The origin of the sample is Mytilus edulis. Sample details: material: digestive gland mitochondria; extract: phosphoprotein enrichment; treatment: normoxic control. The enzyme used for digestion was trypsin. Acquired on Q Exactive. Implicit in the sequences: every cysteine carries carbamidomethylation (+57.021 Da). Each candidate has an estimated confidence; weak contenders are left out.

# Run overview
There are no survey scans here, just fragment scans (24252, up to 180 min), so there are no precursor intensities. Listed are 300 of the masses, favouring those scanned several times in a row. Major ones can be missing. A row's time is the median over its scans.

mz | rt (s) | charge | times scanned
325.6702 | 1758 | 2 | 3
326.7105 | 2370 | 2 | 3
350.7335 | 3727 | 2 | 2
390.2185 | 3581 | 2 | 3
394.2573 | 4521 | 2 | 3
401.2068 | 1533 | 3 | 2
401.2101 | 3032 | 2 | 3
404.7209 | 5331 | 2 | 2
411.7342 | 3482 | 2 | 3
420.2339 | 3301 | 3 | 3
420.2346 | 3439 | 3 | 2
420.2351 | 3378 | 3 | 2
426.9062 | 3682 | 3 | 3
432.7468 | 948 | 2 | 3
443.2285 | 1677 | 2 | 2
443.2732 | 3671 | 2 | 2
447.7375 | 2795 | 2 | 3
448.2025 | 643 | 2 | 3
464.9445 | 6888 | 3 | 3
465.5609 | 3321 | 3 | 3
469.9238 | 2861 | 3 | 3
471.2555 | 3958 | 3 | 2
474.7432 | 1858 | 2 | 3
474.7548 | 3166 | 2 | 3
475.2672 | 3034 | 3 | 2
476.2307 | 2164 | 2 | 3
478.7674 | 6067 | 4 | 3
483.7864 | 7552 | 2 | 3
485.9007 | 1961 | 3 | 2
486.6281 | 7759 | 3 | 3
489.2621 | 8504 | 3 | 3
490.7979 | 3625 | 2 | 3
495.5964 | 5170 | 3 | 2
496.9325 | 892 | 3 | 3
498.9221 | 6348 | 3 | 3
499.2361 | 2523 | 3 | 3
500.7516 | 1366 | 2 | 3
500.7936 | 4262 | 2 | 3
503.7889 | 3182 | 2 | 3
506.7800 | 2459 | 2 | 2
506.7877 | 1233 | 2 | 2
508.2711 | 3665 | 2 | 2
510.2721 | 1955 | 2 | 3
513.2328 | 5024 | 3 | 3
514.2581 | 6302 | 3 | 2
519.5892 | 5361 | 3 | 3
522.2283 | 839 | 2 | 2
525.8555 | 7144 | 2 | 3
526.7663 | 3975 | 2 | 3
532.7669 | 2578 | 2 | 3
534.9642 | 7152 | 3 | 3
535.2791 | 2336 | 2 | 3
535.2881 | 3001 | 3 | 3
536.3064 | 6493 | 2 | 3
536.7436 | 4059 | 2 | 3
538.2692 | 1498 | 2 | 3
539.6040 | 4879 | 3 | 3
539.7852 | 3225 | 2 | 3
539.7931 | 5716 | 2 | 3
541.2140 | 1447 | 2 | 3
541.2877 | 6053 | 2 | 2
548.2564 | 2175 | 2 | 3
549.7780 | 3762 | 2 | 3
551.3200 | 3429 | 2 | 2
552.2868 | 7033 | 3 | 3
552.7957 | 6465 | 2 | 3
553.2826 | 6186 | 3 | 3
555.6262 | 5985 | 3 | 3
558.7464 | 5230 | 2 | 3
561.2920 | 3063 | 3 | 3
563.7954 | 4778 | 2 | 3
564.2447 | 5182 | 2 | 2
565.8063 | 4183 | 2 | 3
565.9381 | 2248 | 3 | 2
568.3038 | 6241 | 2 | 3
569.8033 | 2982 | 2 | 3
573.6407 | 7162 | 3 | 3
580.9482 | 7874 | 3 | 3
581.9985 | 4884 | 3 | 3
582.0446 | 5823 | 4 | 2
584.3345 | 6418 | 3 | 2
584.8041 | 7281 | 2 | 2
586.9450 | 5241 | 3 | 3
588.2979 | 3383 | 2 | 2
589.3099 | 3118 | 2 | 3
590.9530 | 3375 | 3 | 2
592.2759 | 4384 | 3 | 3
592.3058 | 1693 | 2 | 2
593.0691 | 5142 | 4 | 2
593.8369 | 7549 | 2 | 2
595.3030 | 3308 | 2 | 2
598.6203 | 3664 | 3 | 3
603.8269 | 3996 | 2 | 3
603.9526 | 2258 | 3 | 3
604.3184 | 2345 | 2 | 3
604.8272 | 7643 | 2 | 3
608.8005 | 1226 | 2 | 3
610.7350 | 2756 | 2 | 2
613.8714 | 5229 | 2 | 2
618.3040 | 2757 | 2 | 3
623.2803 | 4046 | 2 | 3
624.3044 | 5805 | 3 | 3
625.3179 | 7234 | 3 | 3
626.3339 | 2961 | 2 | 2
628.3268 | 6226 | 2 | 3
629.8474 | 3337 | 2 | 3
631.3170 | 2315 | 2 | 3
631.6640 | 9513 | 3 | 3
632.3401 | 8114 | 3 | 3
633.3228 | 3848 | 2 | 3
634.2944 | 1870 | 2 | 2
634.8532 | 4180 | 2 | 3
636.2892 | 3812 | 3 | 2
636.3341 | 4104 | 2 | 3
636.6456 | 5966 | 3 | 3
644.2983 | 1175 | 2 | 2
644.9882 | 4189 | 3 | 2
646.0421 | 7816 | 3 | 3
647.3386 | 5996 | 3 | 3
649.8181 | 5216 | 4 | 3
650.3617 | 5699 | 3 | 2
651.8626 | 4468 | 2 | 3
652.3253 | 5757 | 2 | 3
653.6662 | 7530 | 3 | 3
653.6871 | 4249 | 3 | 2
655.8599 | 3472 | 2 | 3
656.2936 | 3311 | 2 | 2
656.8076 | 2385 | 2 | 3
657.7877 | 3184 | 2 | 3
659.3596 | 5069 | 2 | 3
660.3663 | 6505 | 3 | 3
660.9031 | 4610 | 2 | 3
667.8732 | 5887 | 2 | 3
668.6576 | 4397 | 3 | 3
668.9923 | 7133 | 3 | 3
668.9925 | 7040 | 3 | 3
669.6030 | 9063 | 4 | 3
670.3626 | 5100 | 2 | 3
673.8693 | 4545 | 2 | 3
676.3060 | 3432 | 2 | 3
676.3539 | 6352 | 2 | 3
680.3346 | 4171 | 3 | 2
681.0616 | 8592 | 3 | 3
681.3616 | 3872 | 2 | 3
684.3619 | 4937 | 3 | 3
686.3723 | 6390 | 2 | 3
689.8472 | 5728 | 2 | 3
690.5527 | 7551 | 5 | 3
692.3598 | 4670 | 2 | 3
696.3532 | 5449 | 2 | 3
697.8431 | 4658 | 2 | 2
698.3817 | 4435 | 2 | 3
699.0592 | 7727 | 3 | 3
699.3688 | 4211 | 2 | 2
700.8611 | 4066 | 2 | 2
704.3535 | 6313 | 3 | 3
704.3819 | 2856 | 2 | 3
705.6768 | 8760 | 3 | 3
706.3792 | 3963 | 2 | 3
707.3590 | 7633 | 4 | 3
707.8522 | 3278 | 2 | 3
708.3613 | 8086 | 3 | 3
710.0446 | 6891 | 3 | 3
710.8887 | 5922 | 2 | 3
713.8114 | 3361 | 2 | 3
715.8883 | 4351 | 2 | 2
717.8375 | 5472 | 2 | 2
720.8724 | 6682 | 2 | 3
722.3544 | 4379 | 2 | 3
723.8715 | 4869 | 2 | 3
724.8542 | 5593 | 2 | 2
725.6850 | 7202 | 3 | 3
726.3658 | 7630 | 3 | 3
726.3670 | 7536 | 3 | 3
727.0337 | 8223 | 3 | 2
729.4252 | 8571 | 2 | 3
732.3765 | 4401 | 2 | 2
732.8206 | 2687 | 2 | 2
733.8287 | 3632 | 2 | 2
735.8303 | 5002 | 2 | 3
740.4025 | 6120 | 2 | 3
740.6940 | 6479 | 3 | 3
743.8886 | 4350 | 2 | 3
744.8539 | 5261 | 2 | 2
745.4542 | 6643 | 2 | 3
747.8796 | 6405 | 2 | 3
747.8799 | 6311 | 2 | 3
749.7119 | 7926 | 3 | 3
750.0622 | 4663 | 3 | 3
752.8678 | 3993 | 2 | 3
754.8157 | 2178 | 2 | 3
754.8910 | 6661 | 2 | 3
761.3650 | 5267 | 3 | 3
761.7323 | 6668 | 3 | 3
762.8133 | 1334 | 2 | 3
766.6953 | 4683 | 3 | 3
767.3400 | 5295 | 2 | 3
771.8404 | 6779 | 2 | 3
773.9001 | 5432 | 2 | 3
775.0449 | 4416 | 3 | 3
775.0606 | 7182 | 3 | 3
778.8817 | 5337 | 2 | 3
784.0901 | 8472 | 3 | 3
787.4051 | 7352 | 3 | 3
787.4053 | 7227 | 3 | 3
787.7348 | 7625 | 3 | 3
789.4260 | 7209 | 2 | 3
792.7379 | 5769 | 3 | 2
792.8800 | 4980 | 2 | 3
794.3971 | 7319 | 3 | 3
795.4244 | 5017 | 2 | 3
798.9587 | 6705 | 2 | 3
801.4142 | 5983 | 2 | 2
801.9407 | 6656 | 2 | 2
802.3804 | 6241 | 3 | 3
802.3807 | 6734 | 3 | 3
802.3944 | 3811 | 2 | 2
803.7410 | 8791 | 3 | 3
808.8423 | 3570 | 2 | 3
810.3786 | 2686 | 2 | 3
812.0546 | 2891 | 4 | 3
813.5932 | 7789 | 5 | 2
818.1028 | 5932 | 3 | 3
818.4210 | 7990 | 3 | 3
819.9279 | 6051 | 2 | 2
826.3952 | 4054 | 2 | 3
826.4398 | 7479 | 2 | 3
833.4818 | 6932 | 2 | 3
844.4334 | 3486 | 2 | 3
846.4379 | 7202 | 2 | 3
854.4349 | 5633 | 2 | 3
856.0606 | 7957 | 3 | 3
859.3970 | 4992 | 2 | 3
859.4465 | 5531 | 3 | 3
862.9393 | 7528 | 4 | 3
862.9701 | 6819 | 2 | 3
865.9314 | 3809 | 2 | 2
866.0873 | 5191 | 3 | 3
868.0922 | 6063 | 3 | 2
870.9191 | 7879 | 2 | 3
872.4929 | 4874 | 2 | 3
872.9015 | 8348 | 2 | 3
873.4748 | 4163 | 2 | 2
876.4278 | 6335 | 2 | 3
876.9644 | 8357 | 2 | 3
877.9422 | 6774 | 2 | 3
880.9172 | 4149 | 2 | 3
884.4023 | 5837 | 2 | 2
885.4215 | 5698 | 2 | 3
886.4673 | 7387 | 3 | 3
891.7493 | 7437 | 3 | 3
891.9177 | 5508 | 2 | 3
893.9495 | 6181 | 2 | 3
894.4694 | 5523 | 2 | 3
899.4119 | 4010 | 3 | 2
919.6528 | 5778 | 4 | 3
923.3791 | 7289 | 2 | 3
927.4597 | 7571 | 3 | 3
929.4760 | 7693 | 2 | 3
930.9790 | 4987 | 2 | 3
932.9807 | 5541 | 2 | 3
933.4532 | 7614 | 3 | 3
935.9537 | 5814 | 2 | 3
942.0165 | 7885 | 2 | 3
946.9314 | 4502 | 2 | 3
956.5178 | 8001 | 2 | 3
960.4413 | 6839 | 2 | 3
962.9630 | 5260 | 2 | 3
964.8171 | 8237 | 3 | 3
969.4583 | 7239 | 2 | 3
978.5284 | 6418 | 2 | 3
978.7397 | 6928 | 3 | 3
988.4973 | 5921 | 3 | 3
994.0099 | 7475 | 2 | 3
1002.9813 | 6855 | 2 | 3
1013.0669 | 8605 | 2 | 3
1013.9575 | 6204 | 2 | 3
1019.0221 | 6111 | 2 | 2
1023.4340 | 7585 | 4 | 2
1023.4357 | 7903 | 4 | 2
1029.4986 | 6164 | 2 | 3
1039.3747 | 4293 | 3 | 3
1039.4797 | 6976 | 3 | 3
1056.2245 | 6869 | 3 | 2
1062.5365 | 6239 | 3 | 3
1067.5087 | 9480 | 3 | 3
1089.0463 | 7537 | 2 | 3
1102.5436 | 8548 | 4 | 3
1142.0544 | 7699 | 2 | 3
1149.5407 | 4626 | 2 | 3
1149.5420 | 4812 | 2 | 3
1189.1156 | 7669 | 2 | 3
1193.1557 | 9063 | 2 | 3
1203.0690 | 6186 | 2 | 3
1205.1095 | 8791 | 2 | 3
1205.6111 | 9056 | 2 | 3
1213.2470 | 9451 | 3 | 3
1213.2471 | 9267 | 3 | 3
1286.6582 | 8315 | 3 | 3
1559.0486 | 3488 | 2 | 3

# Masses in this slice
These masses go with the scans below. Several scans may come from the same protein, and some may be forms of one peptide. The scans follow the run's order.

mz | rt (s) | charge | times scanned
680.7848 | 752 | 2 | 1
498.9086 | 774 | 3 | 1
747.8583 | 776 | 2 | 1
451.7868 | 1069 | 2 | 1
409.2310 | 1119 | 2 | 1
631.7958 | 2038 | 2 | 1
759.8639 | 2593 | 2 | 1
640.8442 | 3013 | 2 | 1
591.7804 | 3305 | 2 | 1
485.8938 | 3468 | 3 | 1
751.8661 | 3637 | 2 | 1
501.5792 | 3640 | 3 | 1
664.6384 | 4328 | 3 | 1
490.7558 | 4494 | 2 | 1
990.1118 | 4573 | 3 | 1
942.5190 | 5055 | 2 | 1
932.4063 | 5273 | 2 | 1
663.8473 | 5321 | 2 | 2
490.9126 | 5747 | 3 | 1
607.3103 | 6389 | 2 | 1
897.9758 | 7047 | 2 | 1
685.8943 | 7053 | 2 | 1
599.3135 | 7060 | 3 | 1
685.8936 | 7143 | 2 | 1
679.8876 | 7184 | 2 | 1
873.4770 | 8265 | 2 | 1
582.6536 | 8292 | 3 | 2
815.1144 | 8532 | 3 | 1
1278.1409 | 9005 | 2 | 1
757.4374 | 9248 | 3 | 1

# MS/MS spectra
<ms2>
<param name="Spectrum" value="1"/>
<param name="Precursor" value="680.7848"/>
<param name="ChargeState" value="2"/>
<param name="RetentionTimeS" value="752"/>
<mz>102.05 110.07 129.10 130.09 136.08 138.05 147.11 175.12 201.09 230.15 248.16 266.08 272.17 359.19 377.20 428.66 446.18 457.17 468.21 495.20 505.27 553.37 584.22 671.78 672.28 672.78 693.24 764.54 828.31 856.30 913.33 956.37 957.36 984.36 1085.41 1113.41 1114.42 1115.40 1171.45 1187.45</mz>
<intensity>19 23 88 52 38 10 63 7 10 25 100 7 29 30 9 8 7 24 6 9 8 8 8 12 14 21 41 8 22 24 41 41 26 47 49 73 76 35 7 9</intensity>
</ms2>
Ions assigned: 102.05 (imm(E)) | 129.10 (y1-H2O+) | 130.09 (y1-NH3+) | 136.08 (imm(Y)) | 147.11 (y1+) | 201.09 (int. AE) | 230.15 (y2-H2O+) | 248.16 (y2+) | 359.19 (y3-H2O+) | 377.20 (y3+) | 428.66 (b6++) | 446.18 (b3+) | 457.17 (b7++) | 671.78 (precursor-H2O++) | 672.28 (precursor-H2O++ isotope) | 672.78 (precursor-H2O++ 2nd isotope) | 693.24 (b5+) | 828.31 (a6+) | 856.30 (b6+) | 913.33 (b7+) | 956.37 (a8+) | 984.36 (b8+) | 1085.41 (a9+) | 1113.41 (b9+) | 1114.42 (b9+ isotope)
Leading candidate: RCESCYGAETK [confident, 99%]

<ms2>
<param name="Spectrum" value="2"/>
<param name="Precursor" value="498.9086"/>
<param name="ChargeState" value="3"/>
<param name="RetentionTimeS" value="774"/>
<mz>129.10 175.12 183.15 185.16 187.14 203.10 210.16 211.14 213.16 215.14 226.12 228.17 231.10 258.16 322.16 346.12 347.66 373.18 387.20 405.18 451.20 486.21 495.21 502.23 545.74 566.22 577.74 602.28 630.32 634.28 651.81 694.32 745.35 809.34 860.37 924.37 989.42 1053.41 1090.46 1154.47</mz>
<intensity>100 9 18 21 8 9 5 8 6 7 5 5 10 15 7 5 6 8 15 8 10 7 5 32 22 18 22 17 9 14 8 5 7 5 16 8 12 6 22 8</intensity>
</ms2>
Ions assigned: 175.12 (y1+) | 210.16 (b2-H2O+) | 211.14 (b2-NH3+) | 228.17 (b2+) | 258.16 (y2-CH4SO+) | 322.16 (y2+) | 346.12 (int. TED) | 347.66 (y5++) | 373.18 (y6-CH4SO++) | 387.20 (y3-CH4SO+) | 405.18 (y6++) | 451.20 (y3+) | 502.23 (y4-CH4SO+) | 545.74 (y9-CH4SO++) | 566.22 (y4+) | 577.74 (y9++) | 602.28 (y10-CH4SO++) | 630.32 (y5-CH4SO+) | 634.28 (y10++) | 694.32 (y5+) | 745.35 (y6-CH4SO+) | 860.37 (y7-CH4SO+) | 924.37 (y7+) | 989.42 (y8-CH4SO+) | 1053.41 (y8+) | 1090.46 (y9-CH4SO+) | 1154.47 (y9+)
Leading candidate: KVITEDDKDEM(+15.99)R [confident, 99%]

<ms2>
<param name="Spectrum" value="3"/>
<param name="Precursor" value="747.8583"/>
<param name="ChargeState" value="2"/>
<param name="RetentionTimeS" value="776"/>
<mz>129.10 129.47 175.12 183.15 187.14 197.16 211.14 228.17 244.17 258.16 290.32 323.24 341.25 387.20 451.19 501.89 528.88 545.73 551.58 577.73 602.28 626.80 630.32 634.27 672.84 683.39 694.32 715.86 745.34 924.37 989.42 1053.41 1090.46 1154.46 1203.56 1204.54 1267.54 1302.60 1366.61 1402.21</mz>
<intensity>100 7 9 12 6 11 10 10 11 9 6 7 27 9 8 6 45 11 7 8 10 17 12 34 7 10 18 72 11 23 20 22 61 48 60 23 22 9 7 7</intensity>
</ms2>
The same neutral mass as scan 2, at another charge and at about the same time. Recurring here: that scan's y1+, y3+, y5+, y7+, y8+, y9+, y9++ and y10++.
Ions assigned: 175.12 (y1+) | 211.14 (b2-NH3+) | 228.17 (b2+) | 258.16 (y2-CH4SO+) | 323.24 (b3-H2O+) | 341.25 (b3+) | 387.20 (y3-CH4SO+) | 451.19 (y3+) | 545.73 (y9-CH4SO++) | 577.73 (y9++) | 602.28 (y10-CH4SO++) | 630.32 (y5-CH4SO+) | 634.27 (y10++) | 694.32 (y5+) | 715.86 (precursor-CH4SO++) | 745.34 (y6-CH4SO+) | 924.37 (y7+) | 989.42 (y8-CH4SO+) | 1053.41 (y8+) | 1090.46 (y9-CH4SO+) | 1154.46 (y9+) | 1267.54 (y10+) | 1366.61 (y11+)
Leading candidate: KVITEDDKDEM(+15.99)R [confident, 99%]

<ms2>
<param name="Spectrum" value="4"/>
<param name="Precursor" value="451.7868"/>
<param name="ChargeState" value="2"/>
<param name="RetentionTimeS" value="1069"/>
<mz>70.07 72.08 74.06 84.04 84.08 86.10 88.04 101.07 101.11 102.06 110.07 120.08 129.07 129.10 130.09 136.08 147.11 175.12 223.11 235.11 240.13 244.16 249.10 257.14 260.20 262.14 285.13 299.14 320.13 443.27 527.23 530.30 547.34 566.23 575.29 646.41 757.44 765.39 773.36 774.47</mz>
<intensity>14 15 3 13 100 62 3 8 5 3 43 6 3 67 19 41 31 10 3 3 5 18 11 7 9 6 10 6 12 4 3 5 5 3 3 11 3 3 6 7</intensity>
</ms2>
Ions assigned: 72.08 (imm(V)) | 84.04 (imm(Q-NH3)) | 84.08 (imm(K-NH3)) | 86.10 (imm(L/I)) | 101.07 (imm(Q)) | 101.11 (a1+) | 129.10 (y1-H2O+) | 130.09 (y1-NH3+) | 147.11 (y1+) | 240.13 (b2-NH3+) | 257.14 (b5-NH3++) | 260.20 (y2+) | 443.27 (b4+) | 530.30 (b5+) | 547.34 (y5+) | 646.41 (y6+) | 757.44 (y7-NH3+) | 774.47 (y7+)
Leading candidate: KQVSSILK [confident, 98%]

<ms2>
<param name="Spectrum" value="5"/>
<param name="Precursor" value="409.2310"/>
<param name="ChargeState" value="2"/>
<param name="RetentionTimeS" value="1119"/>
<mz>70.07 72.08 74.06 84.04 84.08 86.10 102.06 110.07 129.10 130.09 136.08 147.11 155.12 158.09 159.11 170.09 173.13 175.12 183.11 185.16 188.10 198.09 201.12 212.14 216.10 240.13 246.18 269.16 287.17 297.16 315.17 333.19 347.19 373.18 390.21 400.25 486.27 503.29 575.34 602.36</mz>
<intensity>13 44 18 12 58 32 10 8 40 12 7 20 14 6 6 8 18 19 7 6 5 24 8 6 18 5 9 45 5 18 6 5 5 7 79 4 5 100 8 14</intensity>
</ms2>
Ions assigned: 72.08 (imm(V)) | 74.06 (imm(T)) | 86.10 (imm(L/I)) | 158.09 (y1-NH3+) | 173.13 (int. TV-CO) | 175.12 (y1+) | 183.11 (int. TV-H2O) | 188.10 (a3+) | 198.09 (b3-H2O+) | 201.12 (int. TV) | 216.10 (b3+) | 287.17 (a4+) | 297.16 (b4-H2O+) | 315.17 (b4+) | 333.19 (y3+) | 373.18 (y4-NH3+) | 390.21 (y4+) | 486.27 (y5-NH3+) | 503.29 (y5+) | 602.36 (y6+)
Leading candidate: GGTVIGSAR [confident, 99%]

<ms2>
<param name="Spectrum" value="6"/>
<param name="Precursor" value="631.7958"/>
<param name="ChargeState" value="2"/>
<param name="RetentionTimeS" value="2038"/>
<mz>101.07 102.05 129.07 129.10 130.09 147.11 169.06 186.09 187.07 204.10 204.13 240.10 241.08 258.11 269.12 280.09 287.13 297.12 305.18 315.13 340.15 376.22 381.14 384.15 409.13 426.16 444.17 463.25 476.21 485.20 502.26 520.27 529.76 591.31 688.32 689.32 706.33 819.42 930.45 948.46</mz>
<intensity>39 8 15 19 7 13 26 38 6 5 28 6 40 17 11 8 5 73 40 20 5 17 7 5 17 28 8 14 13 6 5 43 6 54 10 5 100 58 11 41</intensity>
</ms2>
Ions assigned: 101.07 (imm(Q)) | 102.05 (a1+) | 129.07 (int. AG) | 129.10 (y1-H2O+) | 130.09 (y1-NH3+) | 147.11 (y1+) | 169.06 (b2-H2O+) | 186.09 (int. GQ) | 187.07 (b2+) | 204.13 (y2+) | 240.10 (int. QE-H2O) | 258.11 (int. QE) | 287.13 (a3+) | 297.12 (b3-H2O+) | 305.18 (y3+) | 315.13 (b3+) | 376.22 (y4+) | 426.16 (b4-H2O+) | 444.17 (b4+) | 463.25 (y5+) | 502.26 (y6-H2O+) | 520.27 (y6+) | 529.76 (y11-H2O++) | 591.31 (y7+) | 688.32 (y8-H2O+) | 706.33 (y8+) | 819.42 (y9+) | 930.45 (y10-H2O+) | 948.46 (y10+)
Leading candidate: EGQELDAGSATGK [confident, 99%]

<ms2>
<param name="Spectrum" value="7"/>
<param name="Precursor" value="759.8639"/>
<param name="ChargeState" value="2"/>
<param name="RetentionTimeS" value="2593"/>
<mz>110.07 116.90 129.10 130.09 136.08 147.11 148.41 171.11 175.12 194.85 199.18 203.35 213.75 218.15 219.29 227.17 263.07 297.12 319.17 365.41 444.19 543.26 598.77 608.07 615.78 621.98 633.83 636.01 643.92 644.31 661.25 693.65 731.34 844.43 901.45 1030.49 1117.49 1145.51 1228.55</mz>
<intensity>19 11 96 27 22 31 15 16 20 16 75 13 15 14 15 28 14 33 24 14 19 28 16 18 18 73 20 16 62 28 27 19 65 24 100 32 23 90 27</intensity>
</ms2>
Ions assigned: 110.07 (imm(H)) | 171.11 (int. GL) | 175.12 (y1+) | 199.18 (a2+) | 227.17 (b2+) | 263.07 (int. M(+15.99)D) | 319.17 (y3+) | 543.26 (y5+) | 644.31 (y6+) | 731.34 (y7+) | 844.43 (y8+) | 901.45 (y9+) | 1030.49 (y10+) | 1145.51 (y11+) | 1228.55 (y12-CH4SO+)
Leading candidate: LLM(+15.99)DEGLSTSHGSR [confident, 99%]

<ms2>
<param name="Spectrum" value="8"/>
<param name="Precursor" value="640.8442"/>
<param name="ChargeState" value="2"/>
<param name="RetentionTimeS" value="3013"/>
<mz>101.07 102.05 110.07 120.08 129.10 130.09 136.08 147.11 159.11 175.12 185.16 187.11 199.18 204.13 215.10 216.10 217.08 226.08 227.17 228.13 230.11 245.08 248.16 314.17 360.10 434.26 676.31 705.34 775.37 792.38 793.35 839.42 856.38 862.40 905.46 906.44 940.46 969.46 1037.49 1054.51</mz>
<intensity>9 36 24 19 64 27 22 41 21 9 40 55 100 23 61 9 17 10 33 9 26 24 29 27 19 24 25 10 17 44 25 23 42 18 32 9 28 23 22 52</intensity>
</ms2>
Ions assigned: 101.07 (imm(Q)) | 129.10 (y1-H2O+) | 130.09 (y1-NH3+) | 136.08 (imm(Y)) | 147.11 (y1+) | 199.18 (a2+) | 227.17 (b2+) | 248.16 (y2+) | 434.26 (y4+) | 839.42 (y7+) | 940.46 (y8+) | 1037.49 (y9-NH3+) | 1054.51 (y9+)
Leading candidate: ILNTNQYSVTK [confident, 99%]

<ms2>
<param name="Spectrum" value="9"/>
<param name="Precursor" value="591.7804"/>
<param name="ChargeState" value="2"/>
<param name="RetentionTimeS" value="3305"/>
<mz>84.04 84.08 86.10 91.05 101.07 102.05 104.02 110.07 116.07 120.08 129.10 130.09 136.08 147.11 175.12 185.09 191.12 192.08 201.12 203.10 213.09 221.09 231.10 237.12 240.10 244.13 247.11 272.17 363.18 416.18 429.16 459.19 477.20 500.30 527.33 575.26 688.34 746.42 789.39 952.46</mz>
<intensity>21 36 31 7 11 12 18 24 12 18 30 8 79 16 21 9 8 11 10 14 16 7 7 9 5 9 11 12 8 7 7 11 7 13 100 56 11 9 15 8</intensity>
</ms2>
Ions assigned: 84.04 (imm(E-H2O)) | 84.08 (imm(K-NH3)) | 86.10 (imm(L/I)) | 102.05 (a1+) | 129.10 (y1-H2O+) | 130.09 (y1-NH3+) | 136.08 (imm(Y)) | 147.11 (y1+) | 203.10 (a2+) | 213.09 (b2-H2O+) | 231.10 (b2+) | 363.18 (y3+) | 429.16 (int. PDSE) | 477.20 (b4-H2O+) | 575.26 (y5+) | 688.34 (y6+) | 789.39 (y7+) | 952.46 (y8+)
Leading candidate: ETYTLPDSEK [confident, 99%]

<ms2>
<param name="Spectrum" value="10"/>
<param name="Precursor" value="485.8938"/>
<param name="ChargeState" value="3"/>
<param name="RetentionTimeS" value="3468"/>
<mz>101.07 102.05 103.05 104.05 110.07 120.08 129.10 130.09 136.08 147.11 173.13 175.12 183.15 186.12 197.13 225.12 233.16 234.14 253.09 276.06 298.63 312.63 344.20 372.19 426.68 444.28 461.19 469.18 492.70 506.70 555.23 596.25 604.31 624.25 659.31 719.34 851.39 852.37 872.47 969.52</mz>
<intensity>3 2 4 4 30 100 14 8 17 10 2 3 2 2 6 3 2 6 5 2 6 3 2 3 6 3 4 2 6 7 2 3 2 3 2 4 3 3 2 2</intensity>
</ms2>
Ions assigned: 129.10 (y1-H2O+) | 130.09 (y1-NH3+) | 136.08 (imm(Y)) | 147.11 (y1+) | 186.12 (b2+) | 298.63 (b5++) | 596.25 (b5+) | 659.31 (y5+)
Leading candidate: KGCYSSIYDYAK picked at isotope +1 [leaning, 65%]

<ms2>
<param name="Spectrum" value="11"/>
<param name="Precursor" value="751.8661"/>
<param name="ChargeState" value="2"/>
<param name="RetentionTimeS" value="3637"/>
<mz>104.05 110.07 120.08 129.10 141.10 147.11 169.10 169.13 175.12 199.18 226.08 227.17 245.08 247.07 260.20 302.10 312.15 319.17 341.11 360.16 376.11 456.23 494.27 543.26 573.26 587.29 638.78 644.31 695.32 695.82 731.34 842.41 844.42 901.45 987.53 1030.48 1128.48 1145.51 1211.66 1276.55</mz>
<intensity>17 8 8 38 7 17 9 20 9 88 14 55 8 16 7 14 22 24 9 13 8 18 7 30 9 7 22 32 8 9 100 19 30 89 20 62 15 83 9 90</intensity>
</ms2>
Against scan 7, the neutral mass is about 16.00 Da lighter. Recurring here: that scan's y3+, y5+, y6+, y7+, y8+, y9+, y10+ and y11+.
Ions assigned: 104.05 (imm(M)) | 110.07 (imm(H)) | 175.12 (y1+) | 199.18 (a2+) | 227.17 (b2+) | 245.08 (int. DE) | 247.07 (int. MD) | 302.10 (int. DEG) | 319.17 (y3+) | 360.16 (int. LMD) | 376.11 (int. MDE) | 456.23 (y4+) | 543.26 (y5+) | 573.26 (y11++) | 638.78 (y12++) | 644.31 (y6+) | 695.32 (y13++) | 695.82 (y13++ isotope) | 731.34 (y7+) | 844.42 (y8+) | 901.45 (y9+) | 1030.48 (y10+) | 1128.48 (y11-NH3+) | 1145.51 (y11+) | 1276.55 (y12+)
Leading candidate: LLMDEGLSTSHGSR [confident, 99%]

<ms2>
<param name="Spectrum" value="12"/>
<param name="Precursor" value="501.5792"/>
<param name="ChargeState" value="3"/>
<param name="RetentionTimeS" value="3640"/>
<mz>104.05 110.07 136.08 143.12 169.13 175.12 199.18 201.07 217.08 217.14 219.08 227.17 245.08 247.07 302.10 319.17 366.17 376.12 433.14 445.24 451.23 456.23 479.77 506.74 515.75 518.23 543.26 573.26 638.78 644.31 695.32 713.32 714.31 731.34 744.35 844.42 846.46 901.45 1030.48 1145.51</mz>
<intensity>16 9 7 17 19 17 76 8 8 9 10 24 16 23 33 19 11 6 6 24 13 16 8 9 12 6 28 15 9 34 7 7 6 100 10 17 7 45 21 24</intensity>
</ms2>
Same neutral mass as scan 11, at another charge and at about the same time. Shared peaks include scan 11's y7+, y8+, y9+, y10+, y11+, y11++, y12++ and y13++.
Ions assigned: 104.05 (imm(M)) | 110.07 (imm(H)) | 175.12 (y1+) | 199.18 (a2+) | 217.08 (int. DE-CO) | 219.08 (int. MD-CO) | 227.17 (b2+) | 245.08 (int. DE) | 247.07 (int. MD) | 302.10 (int. DEG) | 319.17 (y3+) | 366.17 (y7++) | 376.12 (int. MDE) | 433.14 (int. MDEG) | 451.23 (y9++) | 456.23 (y4+) | 506.74 (y10-H2O++) | 515.75 (y10++) | 543.26 (y5+) | 573.26 (y11++) | 638.78 (y12++) | 644.31 (y6+) | 695.32 (y13++) | 713.32 (y7-H2O+) | 714.31 (y7-NH3+) | 731.34 (y7+) | 844.42 (y8+) | 901.45 (y9+) | 1030.48 (y10+) | 1145.51 (y11+)
Leading candidate: LLMDEGLSTSHGSR [confident, 99%]

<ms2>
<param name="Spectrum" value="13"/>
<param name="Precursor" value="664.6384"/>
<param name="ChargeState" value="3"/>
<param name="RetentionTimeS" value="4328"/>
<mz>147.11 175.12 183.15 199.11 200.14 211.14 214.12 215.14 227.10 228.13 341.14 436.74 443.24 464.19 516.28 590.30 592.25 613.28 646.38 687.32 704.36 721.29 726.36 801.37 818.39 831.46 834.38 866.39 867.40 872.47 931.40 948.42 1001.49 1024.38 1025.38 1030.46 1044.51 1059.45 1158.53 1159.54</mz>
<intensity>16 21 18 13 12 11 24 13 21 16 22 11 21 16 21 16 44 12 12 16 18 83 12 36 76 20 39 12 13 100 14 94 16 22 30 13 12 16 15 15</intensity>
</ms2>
Ions assigned: 175.12 (y1+) | 199.11 (int. PE-CO) | 200.14 (int. NI-CO) | 227.10 (int. PE) | 228.13 (int. NI) | 341.14 (int. NPE) | 443.24 (b4+) | 464.19 (y3+) | 590.30 (b5+) | 592.25 (y4+) | 687.32 (b6-NH3+) | 704.36 (b6+) | 721.29 (y5+) | 801.37 (b7-NH3+) | 818.39 (b7+) | 834.38 (y6+) | 931.40 (y7-NH3+) | 948.42 (y7+) | 1044.51 (b9+) | 1059.45 (y8-H2O+) | 1158.53 (b10+) | 1159.54 (b10+ isotope)
Leading candidate: KGWAFNNPENIEQCER [confident, 99%]

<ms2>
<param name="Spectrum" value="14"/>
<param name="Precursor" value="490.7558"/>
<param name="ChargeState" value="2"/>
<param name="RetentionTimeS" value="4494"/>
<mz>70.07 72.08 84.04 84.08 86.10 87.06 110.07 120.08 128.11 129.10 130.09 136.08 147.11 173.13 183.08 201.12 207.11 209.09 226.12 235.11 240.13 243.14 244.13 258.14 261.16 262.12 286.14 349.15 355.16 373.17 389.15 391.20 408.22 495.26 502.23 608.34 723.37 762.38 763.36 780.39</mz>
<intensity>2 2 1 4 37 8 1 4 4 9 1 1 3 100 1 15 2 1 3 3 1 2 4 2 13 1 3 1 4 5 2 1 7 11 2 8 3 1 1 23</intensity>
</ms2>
Ions assigned: 84.08 (imm(K-NH3)) | 86.10 (imm(L/I)) | 87.06 (imm(N)) | 120.08 (imm(F)) | 129.10 (y1-H2O+) | 130.09 (y1-NH3+) | 147.11 (y1+) | 173.13 (a2+) | 201.12 (b2+) | 207.11 (int. SF-CO) | 235.11 (int. SF) | 240.13 (b3-H2O+) | 243.14 (y2-H2O+) | 244.13 (y2-NH3+) | 258.14 (b3+) | 261.16 (y2+) | 262.12 (int. FN) | 286.14 (int. LGD) | 349.15 (int. SFN) | 355.16 (b4-H2O+) | 373.17 (b4+) | 391.20 (y3-NH3+) | 408.22 (y3+) | 495.26 (y4+) | 608.34 (y5+) | 723.37 (y6+) | 762.38 (y7-H2O+) | 763.36 (y7-NH3+) | 780.39 (y7+)
Leading candidate: SLGDISFNK [confident, 99%]

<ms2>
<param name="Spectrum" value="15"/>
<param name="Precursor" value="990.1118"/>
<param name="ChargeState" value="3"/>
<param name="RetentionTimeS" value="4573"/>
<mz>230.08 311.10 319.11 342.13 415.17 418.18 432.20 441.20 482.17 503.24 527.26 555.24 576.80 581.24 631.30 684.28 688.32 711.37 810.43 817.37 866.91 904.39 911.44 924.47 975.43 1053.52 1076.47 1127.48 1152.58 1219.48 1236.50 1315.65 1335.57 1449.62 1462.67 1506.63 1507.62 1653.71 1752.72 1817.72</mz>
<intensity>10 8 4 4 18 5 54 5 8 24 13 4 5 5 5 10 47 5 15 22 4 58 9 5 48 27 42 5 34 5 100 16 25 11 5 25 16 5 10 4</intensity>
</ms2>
Ions assigned: 311.10 (int. YM(+15.99)) | 319.11 (int. M(+15.99)GN) | 342.13 (int. PED) | 415.17 (y3-NH3+) | 418.18 (int. M(+15.99)GNV) | 432.20 (y3+) | 441.20 (int. PEDV) | 482.17 (int. YM(+15.99)GN) | 503.24 (y4+) | 527.26 (b10++) | 555.24 (int. PEDVN) | 576.80 (b11++) | 631.30 (y5+) | 684.28 (int. PEDVNE) | 688.32 (y6+) | 711.37 (b7+) | 810.43 (b8+) | 817.37 (y7+) | 866.91 (b16++) | 904.39 (y8+) | 924.47 (b9+) | 975.43 (y9+) | 1053.52 (b10+) | 1076.47 (y10+) | 1152.58 (b11+) | 1219.48 (y11-NH3+) | 1236.50 (y11+) | 1315.65 (b12+) | 1335.57 (y12+) | 1449.62 (y13+) | 1462.67 (b13+) | 1506.63 (y14+)
Leading candidate: AGIKPEDVNEVYM(+15.99)GNVCTASEGQAPCR [confident, 99%]

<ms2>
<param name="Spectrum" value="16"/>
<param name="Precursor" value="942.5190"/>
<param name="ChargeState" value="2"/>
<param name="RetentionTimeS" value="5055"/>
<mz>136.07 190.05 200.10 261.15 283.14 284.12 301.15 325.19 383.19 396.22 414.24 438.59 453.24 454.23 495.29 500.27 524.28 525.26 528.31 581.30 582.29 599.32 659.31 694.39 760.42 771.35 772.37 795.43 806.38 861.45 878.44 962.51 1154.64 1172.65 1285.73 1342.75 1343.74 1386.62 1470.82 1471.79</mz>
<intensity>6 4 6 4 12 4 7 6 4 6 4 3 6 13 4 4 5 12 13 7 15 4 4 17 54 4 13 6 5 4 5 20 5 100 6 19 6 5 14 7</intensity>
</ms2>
Ions assigned: 200.10 (b2+) | 261.15 (y2+) | 283.14 (b3-H2O+) | 284.12 (b3-NH3+) | 301.15 (b3+) | 396.22 (b4-H2O+) | 414.24 (b4+) | 453.24 (b5-H2O+) | 454.23 (b5-NH3+) | 500.27 (int. PTTTV) | 524.28 (b6-H2O+) | 525.26 (b6-NH3+) | 581.30 (b7-H2O+) | 582.29 (b7-NH3+) | 599.32 (b7+) | 694.39 (b8-H2O+) | 760.42 (y7+) | 861.45 (y8+) | 962.51 (y9+) | 1154.64 (y11-H2O+) | 1172.65 (y11+) | 1285.73 (y12+) | 1342.75 (y13+) | 1470.82 (y15+)
Leading candidate: QATLGAGLPITTPTTTVNK [fairly confident, 90%]

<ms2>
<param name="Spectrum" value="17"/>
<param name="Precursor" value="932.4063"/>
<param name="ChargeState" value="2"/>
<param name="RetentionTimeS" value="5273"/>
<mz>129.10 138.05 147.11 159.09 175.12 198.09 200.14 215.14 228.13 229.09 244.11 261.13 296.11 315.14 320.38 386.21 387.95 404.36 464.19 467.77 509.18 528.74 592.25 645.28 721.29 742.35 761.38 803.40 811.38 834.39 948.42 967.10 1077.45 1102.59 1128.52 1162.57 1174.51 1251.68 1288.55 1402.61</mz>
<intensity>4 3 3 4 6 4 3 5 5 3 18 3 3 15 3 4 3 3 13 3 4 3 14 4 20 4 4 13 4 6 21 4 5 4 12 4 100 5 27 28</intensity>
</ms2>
Compared with scan 13, the neutral mass is about 128.10 Da lighter. The peaks in common include that scan's y1+, y3+, y4+, y5+ and y7+. Moved by the same mass: scan 13's b4+ to 315.14 (b3+ here).
Ions assigned: 159.09 (imm(W)) | 175.12 (y1+) | 200.14 (int. NI-CO) | 228.13 (int. NI) | 229.09 (int. NN) | 244.11 (b2+) | 315.14 (b3+) | 464.19 (y3+) | 592.25 (y4+) | 721.29 (y5+) | 948.42 (y7+) | 1077.45 (y8+) | 1174.51 (y9+) | 1288.55 (y10+) | 1402.61 (y11+)
Leading candidate: GWAFNNPENIEQCER [confident, 99%]

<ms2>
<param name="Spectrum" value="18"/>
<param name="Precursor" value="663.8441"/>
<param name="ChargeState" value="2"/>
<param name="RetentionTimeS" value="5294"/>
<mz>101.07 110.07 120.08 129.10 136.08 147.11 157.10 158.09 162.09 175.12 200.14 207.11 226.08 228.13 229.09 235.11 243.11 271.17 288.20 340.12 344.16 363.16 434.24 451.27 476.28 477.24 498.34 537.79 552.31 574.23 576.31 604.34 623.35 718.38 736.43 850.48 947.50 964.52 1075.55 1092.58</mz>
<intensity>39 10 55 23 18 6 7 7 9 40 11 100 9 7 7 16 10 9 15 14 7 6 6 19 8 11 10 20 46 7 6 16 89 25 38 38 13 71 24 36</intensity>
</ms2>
Ions assigned: 101.07 (imm(Q)) | 120.08 (imm(F)) | 136.08 (imm(Y)) | 158.09 (y1-NH3+) | 175.12 (y1+) | 200.14 (int. NL-CO) | 207.11 (a2+) | 228.13 (int. NL) | 229.09 (int. NN) | 235.11 (b2+) | 243.11 (int. QN) | 271.17 (y2-NH3+) | 288.20 (y2+) | 363.16 (b3+) | 434.24 (y3-NH3+) | 451.27 (y3+) | 537.79 (y9-H2O++) | 552.31 (y4+) | 574.23 (b5-NH3+) | 623.35 (y5+) | 736.43 (y6+) | 850.48 (y7+) | 947.50 (y8-NH3+) | 964.52 (y8+) | 1075.55 (y9-NH3+) | 1092.58 (y9+)
Leading candidate: SFQNNLATYLR [confident, 99%]

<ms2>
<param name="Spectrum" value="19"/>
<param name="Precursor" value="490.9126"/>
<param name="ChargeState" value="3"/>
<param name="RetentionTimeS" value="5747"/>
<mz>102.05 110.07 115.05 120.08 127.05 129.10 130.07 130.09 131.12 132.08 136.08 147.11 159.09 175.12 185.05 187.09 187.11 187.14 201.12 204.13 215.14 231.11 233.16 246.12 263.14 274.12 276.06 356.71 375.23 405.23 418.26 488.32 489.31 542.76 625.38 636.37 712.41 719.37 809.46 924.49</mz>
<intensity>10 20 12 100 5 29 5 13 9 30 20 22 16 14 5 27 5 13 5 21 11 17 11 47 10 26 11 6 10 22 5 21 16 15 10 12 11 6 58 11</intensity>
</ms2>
Ions assigned: 110.07 (imm(H)) | 159.09 (imm(W)) | 175.12 (y1+) | 246.12 (a2+) | 274.12 (b2+) | 356.71 (y6++) | 375.23 (y3+) | 405.23 (y7++) | 488.32 (y4+) | 542.76 (y9++) | 625.38 (y5+) | 712.41 (y6+) | 809.46 (y7+) | 924.49 (y8+)
Leading candidate: SWICDPSHILSR [confident, 99%]

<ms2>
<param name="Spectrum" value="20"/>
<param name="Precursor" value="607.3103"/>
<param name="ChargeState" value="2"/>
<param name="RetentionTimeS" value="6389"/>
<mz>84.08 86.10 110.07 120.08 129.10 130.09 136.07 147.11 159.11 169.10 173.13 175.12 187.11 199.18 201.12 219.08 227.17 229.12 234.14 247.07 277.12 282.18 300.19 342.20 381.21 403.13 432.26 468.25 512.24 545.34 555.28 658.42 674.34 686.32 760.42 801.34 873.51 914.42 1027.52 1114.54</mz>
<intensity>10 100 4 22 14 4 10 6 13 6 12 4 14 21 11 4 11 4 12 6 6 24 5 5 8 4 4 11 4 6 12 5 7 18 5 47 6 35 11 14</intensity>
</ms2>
Ions assigned: 84.08 (imm(K-NH3)) | 86.10 (imm(L/I)) | 120.08 (imm(F)) | 129.10 (y1-H2O+) | 130.09 (y1-NH3+) | 147.11 (y1+) | 159.11 (a2+) | 169.10 (b2-H2O+) | 173.13 (int. SL-CO) | 187.11 (b2+) | 199.18 (int. LI-CO) | 201.12 (int. SL) | 219.08 (int. MS) | 227.17 (int. LI) | 229.12 (int. ID) | 234.14 (y2+) | 247.07 (int. DM) | 282.18 (b3-H2O+) | 300.19 (b3+) | 342.20 (int. LID) | 381.21 (y3+) | 468.25 (y4+) | 555.28 (y5+) | 686.32 (y6+) | 801.34 (y7+) | 914.42 (y8+) | 1027.52 (y9+) | 1114.54 (y10+)
Leading candidate: VSLIDMSSFSK [confident, 99%]

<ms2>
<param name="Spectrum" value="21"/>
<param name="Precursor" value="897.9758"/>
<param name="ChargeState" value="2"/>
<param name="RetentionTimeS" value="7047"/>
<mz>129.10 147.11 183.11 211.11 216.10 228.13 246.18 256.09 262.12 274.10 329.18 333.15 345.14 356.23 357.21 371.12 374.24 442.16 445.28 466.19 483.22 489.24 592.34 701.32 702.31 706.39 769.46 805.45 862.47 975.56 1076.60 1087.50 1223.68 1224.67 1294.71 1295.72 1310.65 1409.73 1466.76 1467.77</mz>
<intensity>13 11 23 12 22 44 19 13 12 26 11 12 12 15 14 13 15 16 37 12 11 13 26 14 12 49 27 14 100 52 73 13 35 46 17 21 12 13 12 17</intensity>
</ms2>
Ions assigned: 129.10 (y1-H2O+) | 147.11 (y1+) | 211.11 (b2-NH3+) | 216.10 (int. NT) | 228.13 (b2+) | 246.18 (y2+) | 256.09 (int. TGD-H2O) | 262.12 (int. NF) | 274.10 (int. TGD) | 329.18 (b3+) | 333.15 (int. NFA) | 345.14 (int. TGDA) | 356.23 (y3-H2O+) | 357.21 (y3-NH3+) | 374.24 (y3+) | 445.28 (y4+) | 483.22 (b5-H2O+) | 592.34 (y5+) | 701.32 (b7-H2O+) | 702.31 (b7-NH3+) | 706.39 (y6+) | 805.45 (y7+) | 862.47 (y8+) | 975.56 (y9+) | 1076.60 (y10+) | 1223.68 (y11+) | 1294.71 (y12+) | 1295.72 (y12+ isotope) | 1409.73 (y13+) | 1466.76 (y14+) | 1467.77 (y14+ isotope)
Leading candidate: LNTGDAFTLGVNFAQVK [confident, 99%]

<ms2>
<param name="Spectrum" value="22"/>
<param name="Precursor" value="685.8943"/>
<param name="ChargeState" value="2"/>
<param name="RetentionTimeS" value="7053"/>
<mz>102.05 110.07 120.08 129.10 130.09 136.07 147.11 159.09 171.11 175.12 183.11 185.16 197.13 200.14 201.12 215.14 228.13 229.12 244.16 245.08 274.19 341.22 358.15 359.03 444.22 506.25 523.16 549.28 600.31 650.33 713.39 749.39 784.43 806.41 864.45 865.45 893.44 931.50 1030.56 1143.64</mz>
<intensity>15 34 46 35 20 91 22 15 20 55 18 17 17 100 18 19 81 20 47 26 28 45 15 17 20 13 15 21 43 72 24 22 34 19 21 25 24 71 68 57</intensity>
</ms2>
Ions assigned: 120.08 (imm(F)) | 171.11 (int. IG) | 175.12 (y1+) | 200.14 (a2+) | 228.13 (b2+) | 341.22 (b3+) | 444.22 (y4+) | 600.31 (y6+) | 713.39 (y7+) | 784.43 (y8+) | 931.50 (y9+) | 1030.56 (y10+) | 1143.64 (y11+)
Leading candidate: NIIVFAIGVGPDR [confident, 99%]

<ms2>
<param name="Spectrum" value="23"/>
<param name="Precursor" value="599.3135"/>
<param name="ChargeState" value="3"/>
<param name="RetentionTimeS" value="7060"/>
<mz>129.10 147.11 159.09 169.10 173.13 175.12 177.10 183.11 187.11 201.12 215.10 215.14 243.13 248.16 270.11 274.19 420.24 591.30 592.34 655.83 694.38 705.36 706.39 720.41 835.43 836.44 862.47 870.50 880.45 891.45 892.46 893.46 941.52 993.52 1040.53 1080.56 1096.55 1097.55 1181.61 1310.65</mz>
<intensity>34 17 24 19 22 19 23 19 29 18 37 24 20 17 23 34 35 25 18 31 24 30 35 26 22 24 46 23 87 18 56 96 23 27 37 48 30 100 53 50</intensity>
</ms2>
Relative to scan 21, the neutral mass is about 0.98 Da heavier. Recurring here: scan 21's y1+, y5+, y6+ and y8+.
Ions assigned: 129.10 (y1-H2O+) | 147.11 (y1+) | 201.12 (a2+) | 592.34 (y5+) | 705.36 (y13++) | 706.39 (y6+) | 862.47 (y8+)
Leading candidate: LN(+0.98)TGDAFTLGVNFAQVK [leaning, 80%]

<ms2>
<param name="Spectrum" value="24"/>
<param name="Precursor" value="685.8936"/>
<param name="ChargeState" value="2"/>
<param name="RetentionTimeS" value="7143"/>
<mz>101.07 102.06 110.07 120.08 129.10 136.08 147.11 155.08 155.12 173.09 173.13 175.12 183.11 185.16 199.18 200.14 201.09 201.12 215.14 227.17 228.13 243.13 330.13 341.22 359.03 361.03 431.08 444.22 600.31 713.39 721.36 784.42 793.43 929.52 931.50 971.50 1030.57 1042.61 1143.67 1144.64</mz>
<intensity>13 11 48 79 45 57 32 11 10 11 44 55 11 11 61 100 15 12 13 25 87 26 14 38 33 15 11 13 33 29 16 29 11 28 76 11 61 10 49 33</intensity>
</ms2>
The same precursor as scan 22, but 2 min later. Shared peaks include scan 22's b3+, y1+, y4+, y6+, y7+, y8+, y9+ and y10+.
Ions assigned: 120.08 (imm(F)) | 155.08 (int. GP) | 175.12 (y1+) | 199.18 (int. II-CO) | 200.14 (a2+) | 227.17 (int. II) | 228.13 (b2+) | 341.22 (b3+) | 444.22 (y4+) | 600.31 (y6+) | 713.39 (y7+) | 784.42 (y8+) | 931.50 (y9+) | 1030.57 (y10+)
Leading candidate: NIIVFAIGVGPDR [confident, 99%]

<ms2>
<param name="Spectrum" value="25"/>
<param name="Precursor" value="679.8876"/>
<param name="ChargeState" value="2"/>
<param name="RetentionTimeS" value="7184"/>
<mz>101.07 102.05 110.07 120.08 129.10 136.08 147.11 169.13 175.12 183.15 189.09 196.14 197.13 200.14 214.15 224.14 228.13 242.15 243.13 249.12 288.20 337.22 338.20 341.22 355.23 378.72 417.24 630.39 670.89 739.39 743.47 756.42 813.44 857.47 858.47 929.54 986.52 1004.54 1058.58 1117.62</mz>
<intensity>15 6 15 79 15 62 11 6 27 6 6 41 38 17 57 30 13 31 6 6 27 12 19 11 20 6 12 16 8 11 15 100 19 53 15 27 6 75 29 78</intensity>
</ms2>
Ions assigned: 101.07 (a1+) | 102.05 (imm(E)) | 120.08 (imm(F)) | 175.12 (y1+) | 214.15 (a2+) | 224.14 (b2-H2O+) | 242.15 (b2+) | 243.13 (int. LE) | 249.12 (int. FT) | 288.20 (y2+) | 337.22 (b3-H2O+) | 338.20 (b3-NH3+) | 355.23 (b3+) | 378.72 (y6++) | 417.24 (y3+) | 670.89 (precursor-H2O++) | 739.39 (y6-NH3+) | 756.42 (y6+) | 857.47 (y7+) | 986.52 (y8-H2O+) | 1004.54 (y8+) | 1117.62 (y9+)
Leading candidate: QLLFTPLEELR [confident, 99%]

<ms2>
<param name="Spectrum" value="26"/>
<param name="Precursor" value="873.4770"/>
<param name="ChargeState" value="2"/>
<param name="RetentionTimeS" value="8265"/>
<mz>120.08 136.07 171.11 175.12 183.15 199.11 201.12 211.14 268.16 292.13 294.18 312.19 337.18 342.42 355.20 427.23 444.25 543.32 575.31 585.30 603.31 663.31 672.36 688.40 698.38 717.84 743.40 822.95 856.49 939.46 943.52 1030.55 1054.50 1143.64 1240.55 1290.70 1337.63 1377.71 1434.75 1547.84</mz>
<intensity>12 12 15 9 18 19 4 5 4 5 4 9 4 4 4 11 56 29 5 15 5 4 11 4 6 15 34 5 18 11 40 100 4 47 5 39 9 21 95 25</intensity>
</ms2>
Ions assigned: 120.08 (imm(F)) | 171.11 (a2+) | 175.12 (y1+) | 183.15 (int. PI-CO) | 199.11 (b2+) | 201.12 (int. LS) | 211.14 (int. PI) | 268.16 (int. PIG) | 292.13 (int. GSF) | 294.18 (b3-H2O+) | 312.19 (b3+) | 355.20 (int. PIGS) | 427.23 (y4-NH3+) | 444.25 (y4+) | 543.32 (y5+) | 575.31 (a6+) | 585.30 (b6-H2O+) | 603.31 (b6+) | 672.36 (y6+) | 698.38 (b7-H2O+) | 743.40 (y7+) | 822.95 (y16++) | 856.49 (y8+) | 943.52 (y9+) | 1030.55 (y10+) | 1143.64 (y11+) | 1290.70 (y12+) | 1377.71 (y13+) | 1434.75 (y14+) | 1547.84 (y15+)
Leading candidate: TPIGSFLSSLAEVPATR [confident, 99%]

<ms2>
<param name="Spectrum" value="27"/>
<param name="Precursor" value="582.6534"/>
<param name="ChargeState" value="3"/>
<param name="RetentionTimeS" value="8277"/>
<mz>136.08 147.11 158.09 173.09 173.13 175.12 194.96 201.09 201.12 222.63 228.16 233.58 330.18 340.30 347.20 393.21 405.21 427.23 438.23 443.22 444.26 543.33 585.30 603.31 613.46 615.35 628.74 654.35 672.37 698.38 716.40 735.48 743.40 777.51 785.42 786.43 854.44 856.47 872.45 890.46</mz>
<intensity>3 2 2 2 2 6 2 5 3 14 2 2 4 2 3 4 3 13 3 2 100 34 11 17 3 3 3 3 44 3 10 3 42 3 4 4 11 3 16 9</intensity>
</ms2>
Same neutral mass as scan 26, in a different charge state and at about the same time. The peaks in common include scan 26's b6+, y1+, y4+, y5+, y6+ and y7+.
Ions assigned: 158.09 (y1-NH3+) | 173.09 (int. AT) | 173.13 (int. LS-CO) | 175.12 (y1+) | 201.09 (int. AE) | 201.12 (int. LS) | 222.63 (y4++) | 330.18 (y3-NH3+) | 347.20 (y3+) | 427.23 (y4-NH3+) | 438.23 (b5-H2O+) | 444.26 (y4+) | 543.33 (y5+) | 585.30 (b6-H2O+) | 603.31 (b6+) | 615.35 (int. PIGSFL) | 672.37 (y6+) | 698.38 (b7-H2O+) | 716.40 (b7+) | 743.40 (y7+) | 785.42 (b8-H2O+) | 872.45 (b9-H2O+) | 890.46 (b9+)
Leading candidate: TPIGSFLSSLAEVPATR [confident, 99%]

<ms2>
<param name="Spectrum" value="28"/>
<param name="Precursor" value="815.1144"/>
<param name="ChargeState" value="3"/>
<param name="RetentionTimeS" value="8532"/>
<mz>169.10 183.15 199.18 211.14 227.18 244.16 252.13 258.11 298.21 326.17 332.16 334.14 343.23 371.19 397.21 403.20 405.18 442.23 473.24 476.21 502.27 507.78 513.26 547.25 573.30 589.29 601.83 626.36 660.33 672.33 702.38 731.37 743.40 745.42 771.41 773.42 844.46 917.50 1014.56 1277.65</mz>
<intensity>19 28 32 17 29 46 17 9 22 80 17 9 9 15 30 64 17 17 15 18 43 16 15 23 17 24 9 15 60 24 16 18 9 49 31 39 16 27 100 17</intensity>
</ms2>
Ions assigned: 199.18 (a2+) | 227.18 (b2+) | 244.16 (y2+) | 258.11 (int. ADA) | 298.21 (b3+) | 326.17 (int. PID) | 332.16 (int. PAY) | 334.14 (int. FAD) | 343.23 (y3+) | 371.19 (int. DAAI) | 397.21 (int. APID) | 403.20 (int. APAY) | 405.18 (int. AFAD) | 473.24 (int. PIDF) | 502.27 (int. PAYAV) | 507.78 (y10++) | 702.38 (b7+) | 745.42 (y7+) | 773.42 (b8+) | 917.50 (y9+) | 1014.56 (y10+)
Leading candidate: IIAFADAAIAPIDFPTAPAYAVPK [fairly confident, 90%]

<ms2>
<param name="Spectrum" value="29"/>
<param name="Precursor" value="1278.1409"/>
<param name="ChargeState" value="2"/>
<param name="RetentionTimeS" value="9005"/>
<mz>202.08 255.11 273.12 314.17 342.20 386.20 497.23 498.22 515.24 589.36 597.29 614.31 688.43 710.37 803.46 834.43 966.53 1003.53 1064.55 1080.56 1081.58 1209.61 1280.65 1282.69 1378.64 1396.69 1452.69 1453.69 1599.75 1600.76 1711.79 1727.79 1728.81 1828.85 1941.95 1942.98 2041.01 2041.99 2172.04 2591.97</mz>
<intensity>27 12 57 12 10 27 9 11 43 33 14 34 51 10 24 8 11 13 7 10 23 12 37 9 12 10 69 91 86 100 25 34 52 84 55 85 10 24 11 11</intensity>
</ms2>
Ions assigned: 202.08 (b2+) | 255.11 (b3-H2O+) | 273.12 (b3+) | 314.17 (int. ALE) | 342.20 (int. LEV) | 386.20 (b4+) | 497.23 (b5-H2O+) | 498.22 (b5-NH3+) | 515.24 (b5+) | 589.36 (y5+) | 597.29 (b6-NH3+) | 614.31 (b6+) | 688.43 (y6+) | 710.37 (b7-NH3+) | 803.46 (y7+) | 966.53 (y8+) | 1080.56 (y9+) | 1209.61 (y10+) | 1280.65 (y11+) | 1378.64 (y12-NH3+) | 1452.69 (y13+) | 1453.69 (y13+ isotope) | 1599.75 (y14+) | 1600.76 (y14+ isotope) | 1727.79 (y15+) | 1828.85 (y16+) | 1941.95 (y17+) | 2041.01 (y18+)
Leading candidate: NSALEVLTQFGDAENYDVTSLLR [confident, 99%]

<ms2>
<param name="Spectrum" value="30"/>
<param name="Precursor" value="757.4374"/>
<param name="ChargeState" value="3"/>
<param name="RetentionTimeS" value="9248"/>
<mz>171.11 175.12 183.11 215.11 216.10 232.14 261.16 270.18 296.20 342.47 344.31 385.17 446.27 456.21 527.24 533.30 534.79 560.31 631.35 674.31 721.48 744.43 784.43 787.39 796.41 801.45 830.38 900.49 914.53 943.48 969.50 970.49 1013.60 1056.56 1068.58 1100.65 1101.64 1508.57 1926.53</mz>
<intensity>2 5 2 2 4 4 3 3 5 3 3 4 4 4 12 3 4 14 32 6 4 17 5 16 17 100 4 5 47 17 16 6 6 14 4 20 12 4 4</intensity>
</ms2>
Ions assigned: 171.11 (b2+) | 175.12 (y1+) | 215.11 (y2-NH3+) | 216.10 (int. NT) | 232.14 (y2+) | 261.16 (int. FL) | 270.18 (b3+) | 385.17 (int. PGTE) | 446.27 (y4+) | 527.24 (int. PGTEAA) | 560.31 (y5+) | 631.35 (y6+) | 744.43 (y7+) | 784.43 (y8-NH3+) | 796.41 (b9+) | 801.45 (y8+) | 914.53 (y9+) | 943.48 (b10+) | 1013.60 (y10+) | 1056.56 (b11+) | 1100.65 (y11+)
Leading candidate: LGVPGTEAAFLLSVIGIANTIGR picked at isotope +1 [confident, 99%]

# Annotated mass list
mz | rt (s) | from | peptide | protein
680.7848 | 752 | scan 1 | RCESCYGAETK | Endoplasmic reticulum-Golgi intermediate compartment protein 3 (A0A8S3PXU0)
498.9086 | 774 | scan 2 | KVITEDDKDEM(+15.99)R | Major facilitator superfamily (MFS) profile domain-containing protein (A0A8S3QGH7)
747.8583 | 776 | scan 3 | KVITEDDKDEM(+15.99)R | Major facilitator superfamily (MFS) profile domain-containing protein (A0A8S3QGH7)
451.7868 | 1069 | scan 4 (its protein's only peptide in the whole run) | KQVSSILK | PDP (A0A8S3T5M0) (rests on one peptide)
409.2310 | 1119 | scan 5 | GGTVIGSAR | ATP-dependent 6-phosphofructokinase (A0A8S3T2K9)
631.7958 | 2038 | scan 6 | EGQELDAGSATGK | ATP-dependent 6-phosphofructokinase (A0A8S3T2K9)
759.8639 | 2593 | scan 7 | LLM(+15.99)DEGLSTSHGSR | COL6A (A0A8S3UHC9)
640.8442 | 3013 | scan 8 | ILNTNQYSVTK | Endoplasmic reticulum-Golgi intermediate compartment protein 3 (A0A8S3PXU0)
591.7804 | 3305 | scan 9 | ETYTLPDSEK | PARP (A0A8S3S6V7)
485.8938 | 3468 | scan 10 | KGCYSSIYDYAK picked at isotope +1 (uncertain) | Tetraspanin (A0A8S3SXV7), if the peptide is right
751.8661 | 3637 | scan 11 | LLMDEGLSTSHGSR | COL6A (A0A8S3UHC9)
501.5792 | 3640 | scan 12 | LLMDEGLSTSHGSR | COL6A (A0A8S3UHC9)
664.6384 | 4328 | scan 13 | KGWAFNNPENIEQCER | Endoplasmic reticulum-Golgi intermediate compartment protein 3 (A0A8S3PXU0)
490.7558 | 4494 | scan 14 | SLGDISFNK | COL6A (A0A8S3UHC9)
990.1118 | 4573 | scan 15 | AGIKPEDVNEVYM(+15.99)GNVCTASEGQAPCR | acetyl-CoA C-acetyltransferase (A0A8S3RLH2)
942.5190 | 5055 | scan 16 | QATLGAGLPITTPTTTVNK | acetyl-CoA C-acetyltransferase (A0A8S3RLH2)
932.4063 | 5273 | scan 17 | GWAFNNPENIEQCER | Endoplasmic reticulum-Golgi intermediate compartment protein 3 (A0A8S3PXU0)
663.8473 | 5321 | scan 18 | SFQNNLATYLR | ATP-dependent 6-phosphofructokinase (A0A8S3T2K9)
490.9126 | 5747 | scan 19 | SWICDPSHILSR | TPM domain-containing protein (A0A8S3U3J2)
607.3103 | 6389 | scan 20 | VSLIDMSSFSK | PDPR (A0A8S3T426)
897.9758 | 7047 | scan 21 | LNTGDAFTLGVNFAQVK | Tetraspanin (A0A8S3SXV7)
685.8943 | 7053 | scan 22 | NIIVFAIGVGPDR | COL6A (A0A8S3UHC9)
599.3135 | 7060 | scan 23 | LN(+0.98)TGDAFTLGVNFAQVK (uncertain) | Tetraspanin (A0A8S3SXV7), if the peptide is right
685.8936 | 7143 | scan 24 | NIIVFAIGVGPDR | COL6A (A0A8S3UHC9)
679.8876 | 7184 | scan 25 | QLLFTPLEELR | ATP-dependent 6-phosphofructokinase (A0A8S3T2K9)
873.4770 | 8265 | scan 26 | TPIGSFLSSLAEVPATR | acetyl-CoA C-acetyltransferase (A0A8S3RLH2)
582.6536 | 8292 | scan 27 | TPIGSFLSSLAEVPATR | acetyl-CoA C-acetyltransferase (A0A8S3RLH2)
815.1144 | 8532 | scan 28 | IIAFADAAIAPIDFPTAPAYAVPK | acetyl-CoA C-acetyltransferase (A0A8S3RLH2)
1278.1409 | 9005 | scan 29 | NSALEVLTQFGDAENYDVTSLLR | Tetraspanin (A0A8S3SXV7)
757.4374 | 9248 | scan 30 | LGVPGTEAAFLLSVIGIANTIGR picked at isotope +1 | Major facilitator superfamily (MFS) profile domain-containing protein (A0A8S3QGH7)

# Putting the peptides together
- Scans 1, 8, 13 and 17: 4 peptides of Endoplasmic reticulum-Golgi intermediate compartment protein 3 (MEDL_3341, A0A8S3PXU0). These scans cover residues 146-156, 174-189 and 299-309 of its 388 residues.
- Scans 2, 3 and 30: 2 peptides of Major facilitator superfamily (MFS) profile domain-containing protein (MEDL_10382, A0A8S3QGH7). These scans cover residues 106-117 and 398-420 of its 576 residues.
- Scans 5, 6, 18 and 25: 4 peptides of ATP-dependent 6-phosphofructokinase (MEDL_38709, A0A8S3T2K9). These scans cover residues 22-34, 98-106, 395-405 and 760-770 of its 821 residues.
- Scans 7, 11, 12, 14, 22 and 24: 3 peptides of COL6A (MEDL_57093, A0A8S3UHC9). These scans cover residues 69-82, 114-126 and 177-185 of its 275 residues.
- Scans 15, 16, 26, 27 and 28: 4 peptides of acetyl-CoA C-acetyltransferase (MEDL_23607, A0A8S3RLH2). These scans cover residues 34-50, 63-108 and 295-318 of its 410 residues.
- Scans 21 and 29: 2 peptides of Tetraspanin (MEDL_37698, A0A8S3SXV7). These scans cover residues 39-61 and 141-157 of its 273 residues. Scans 10 and 23 may belong here too.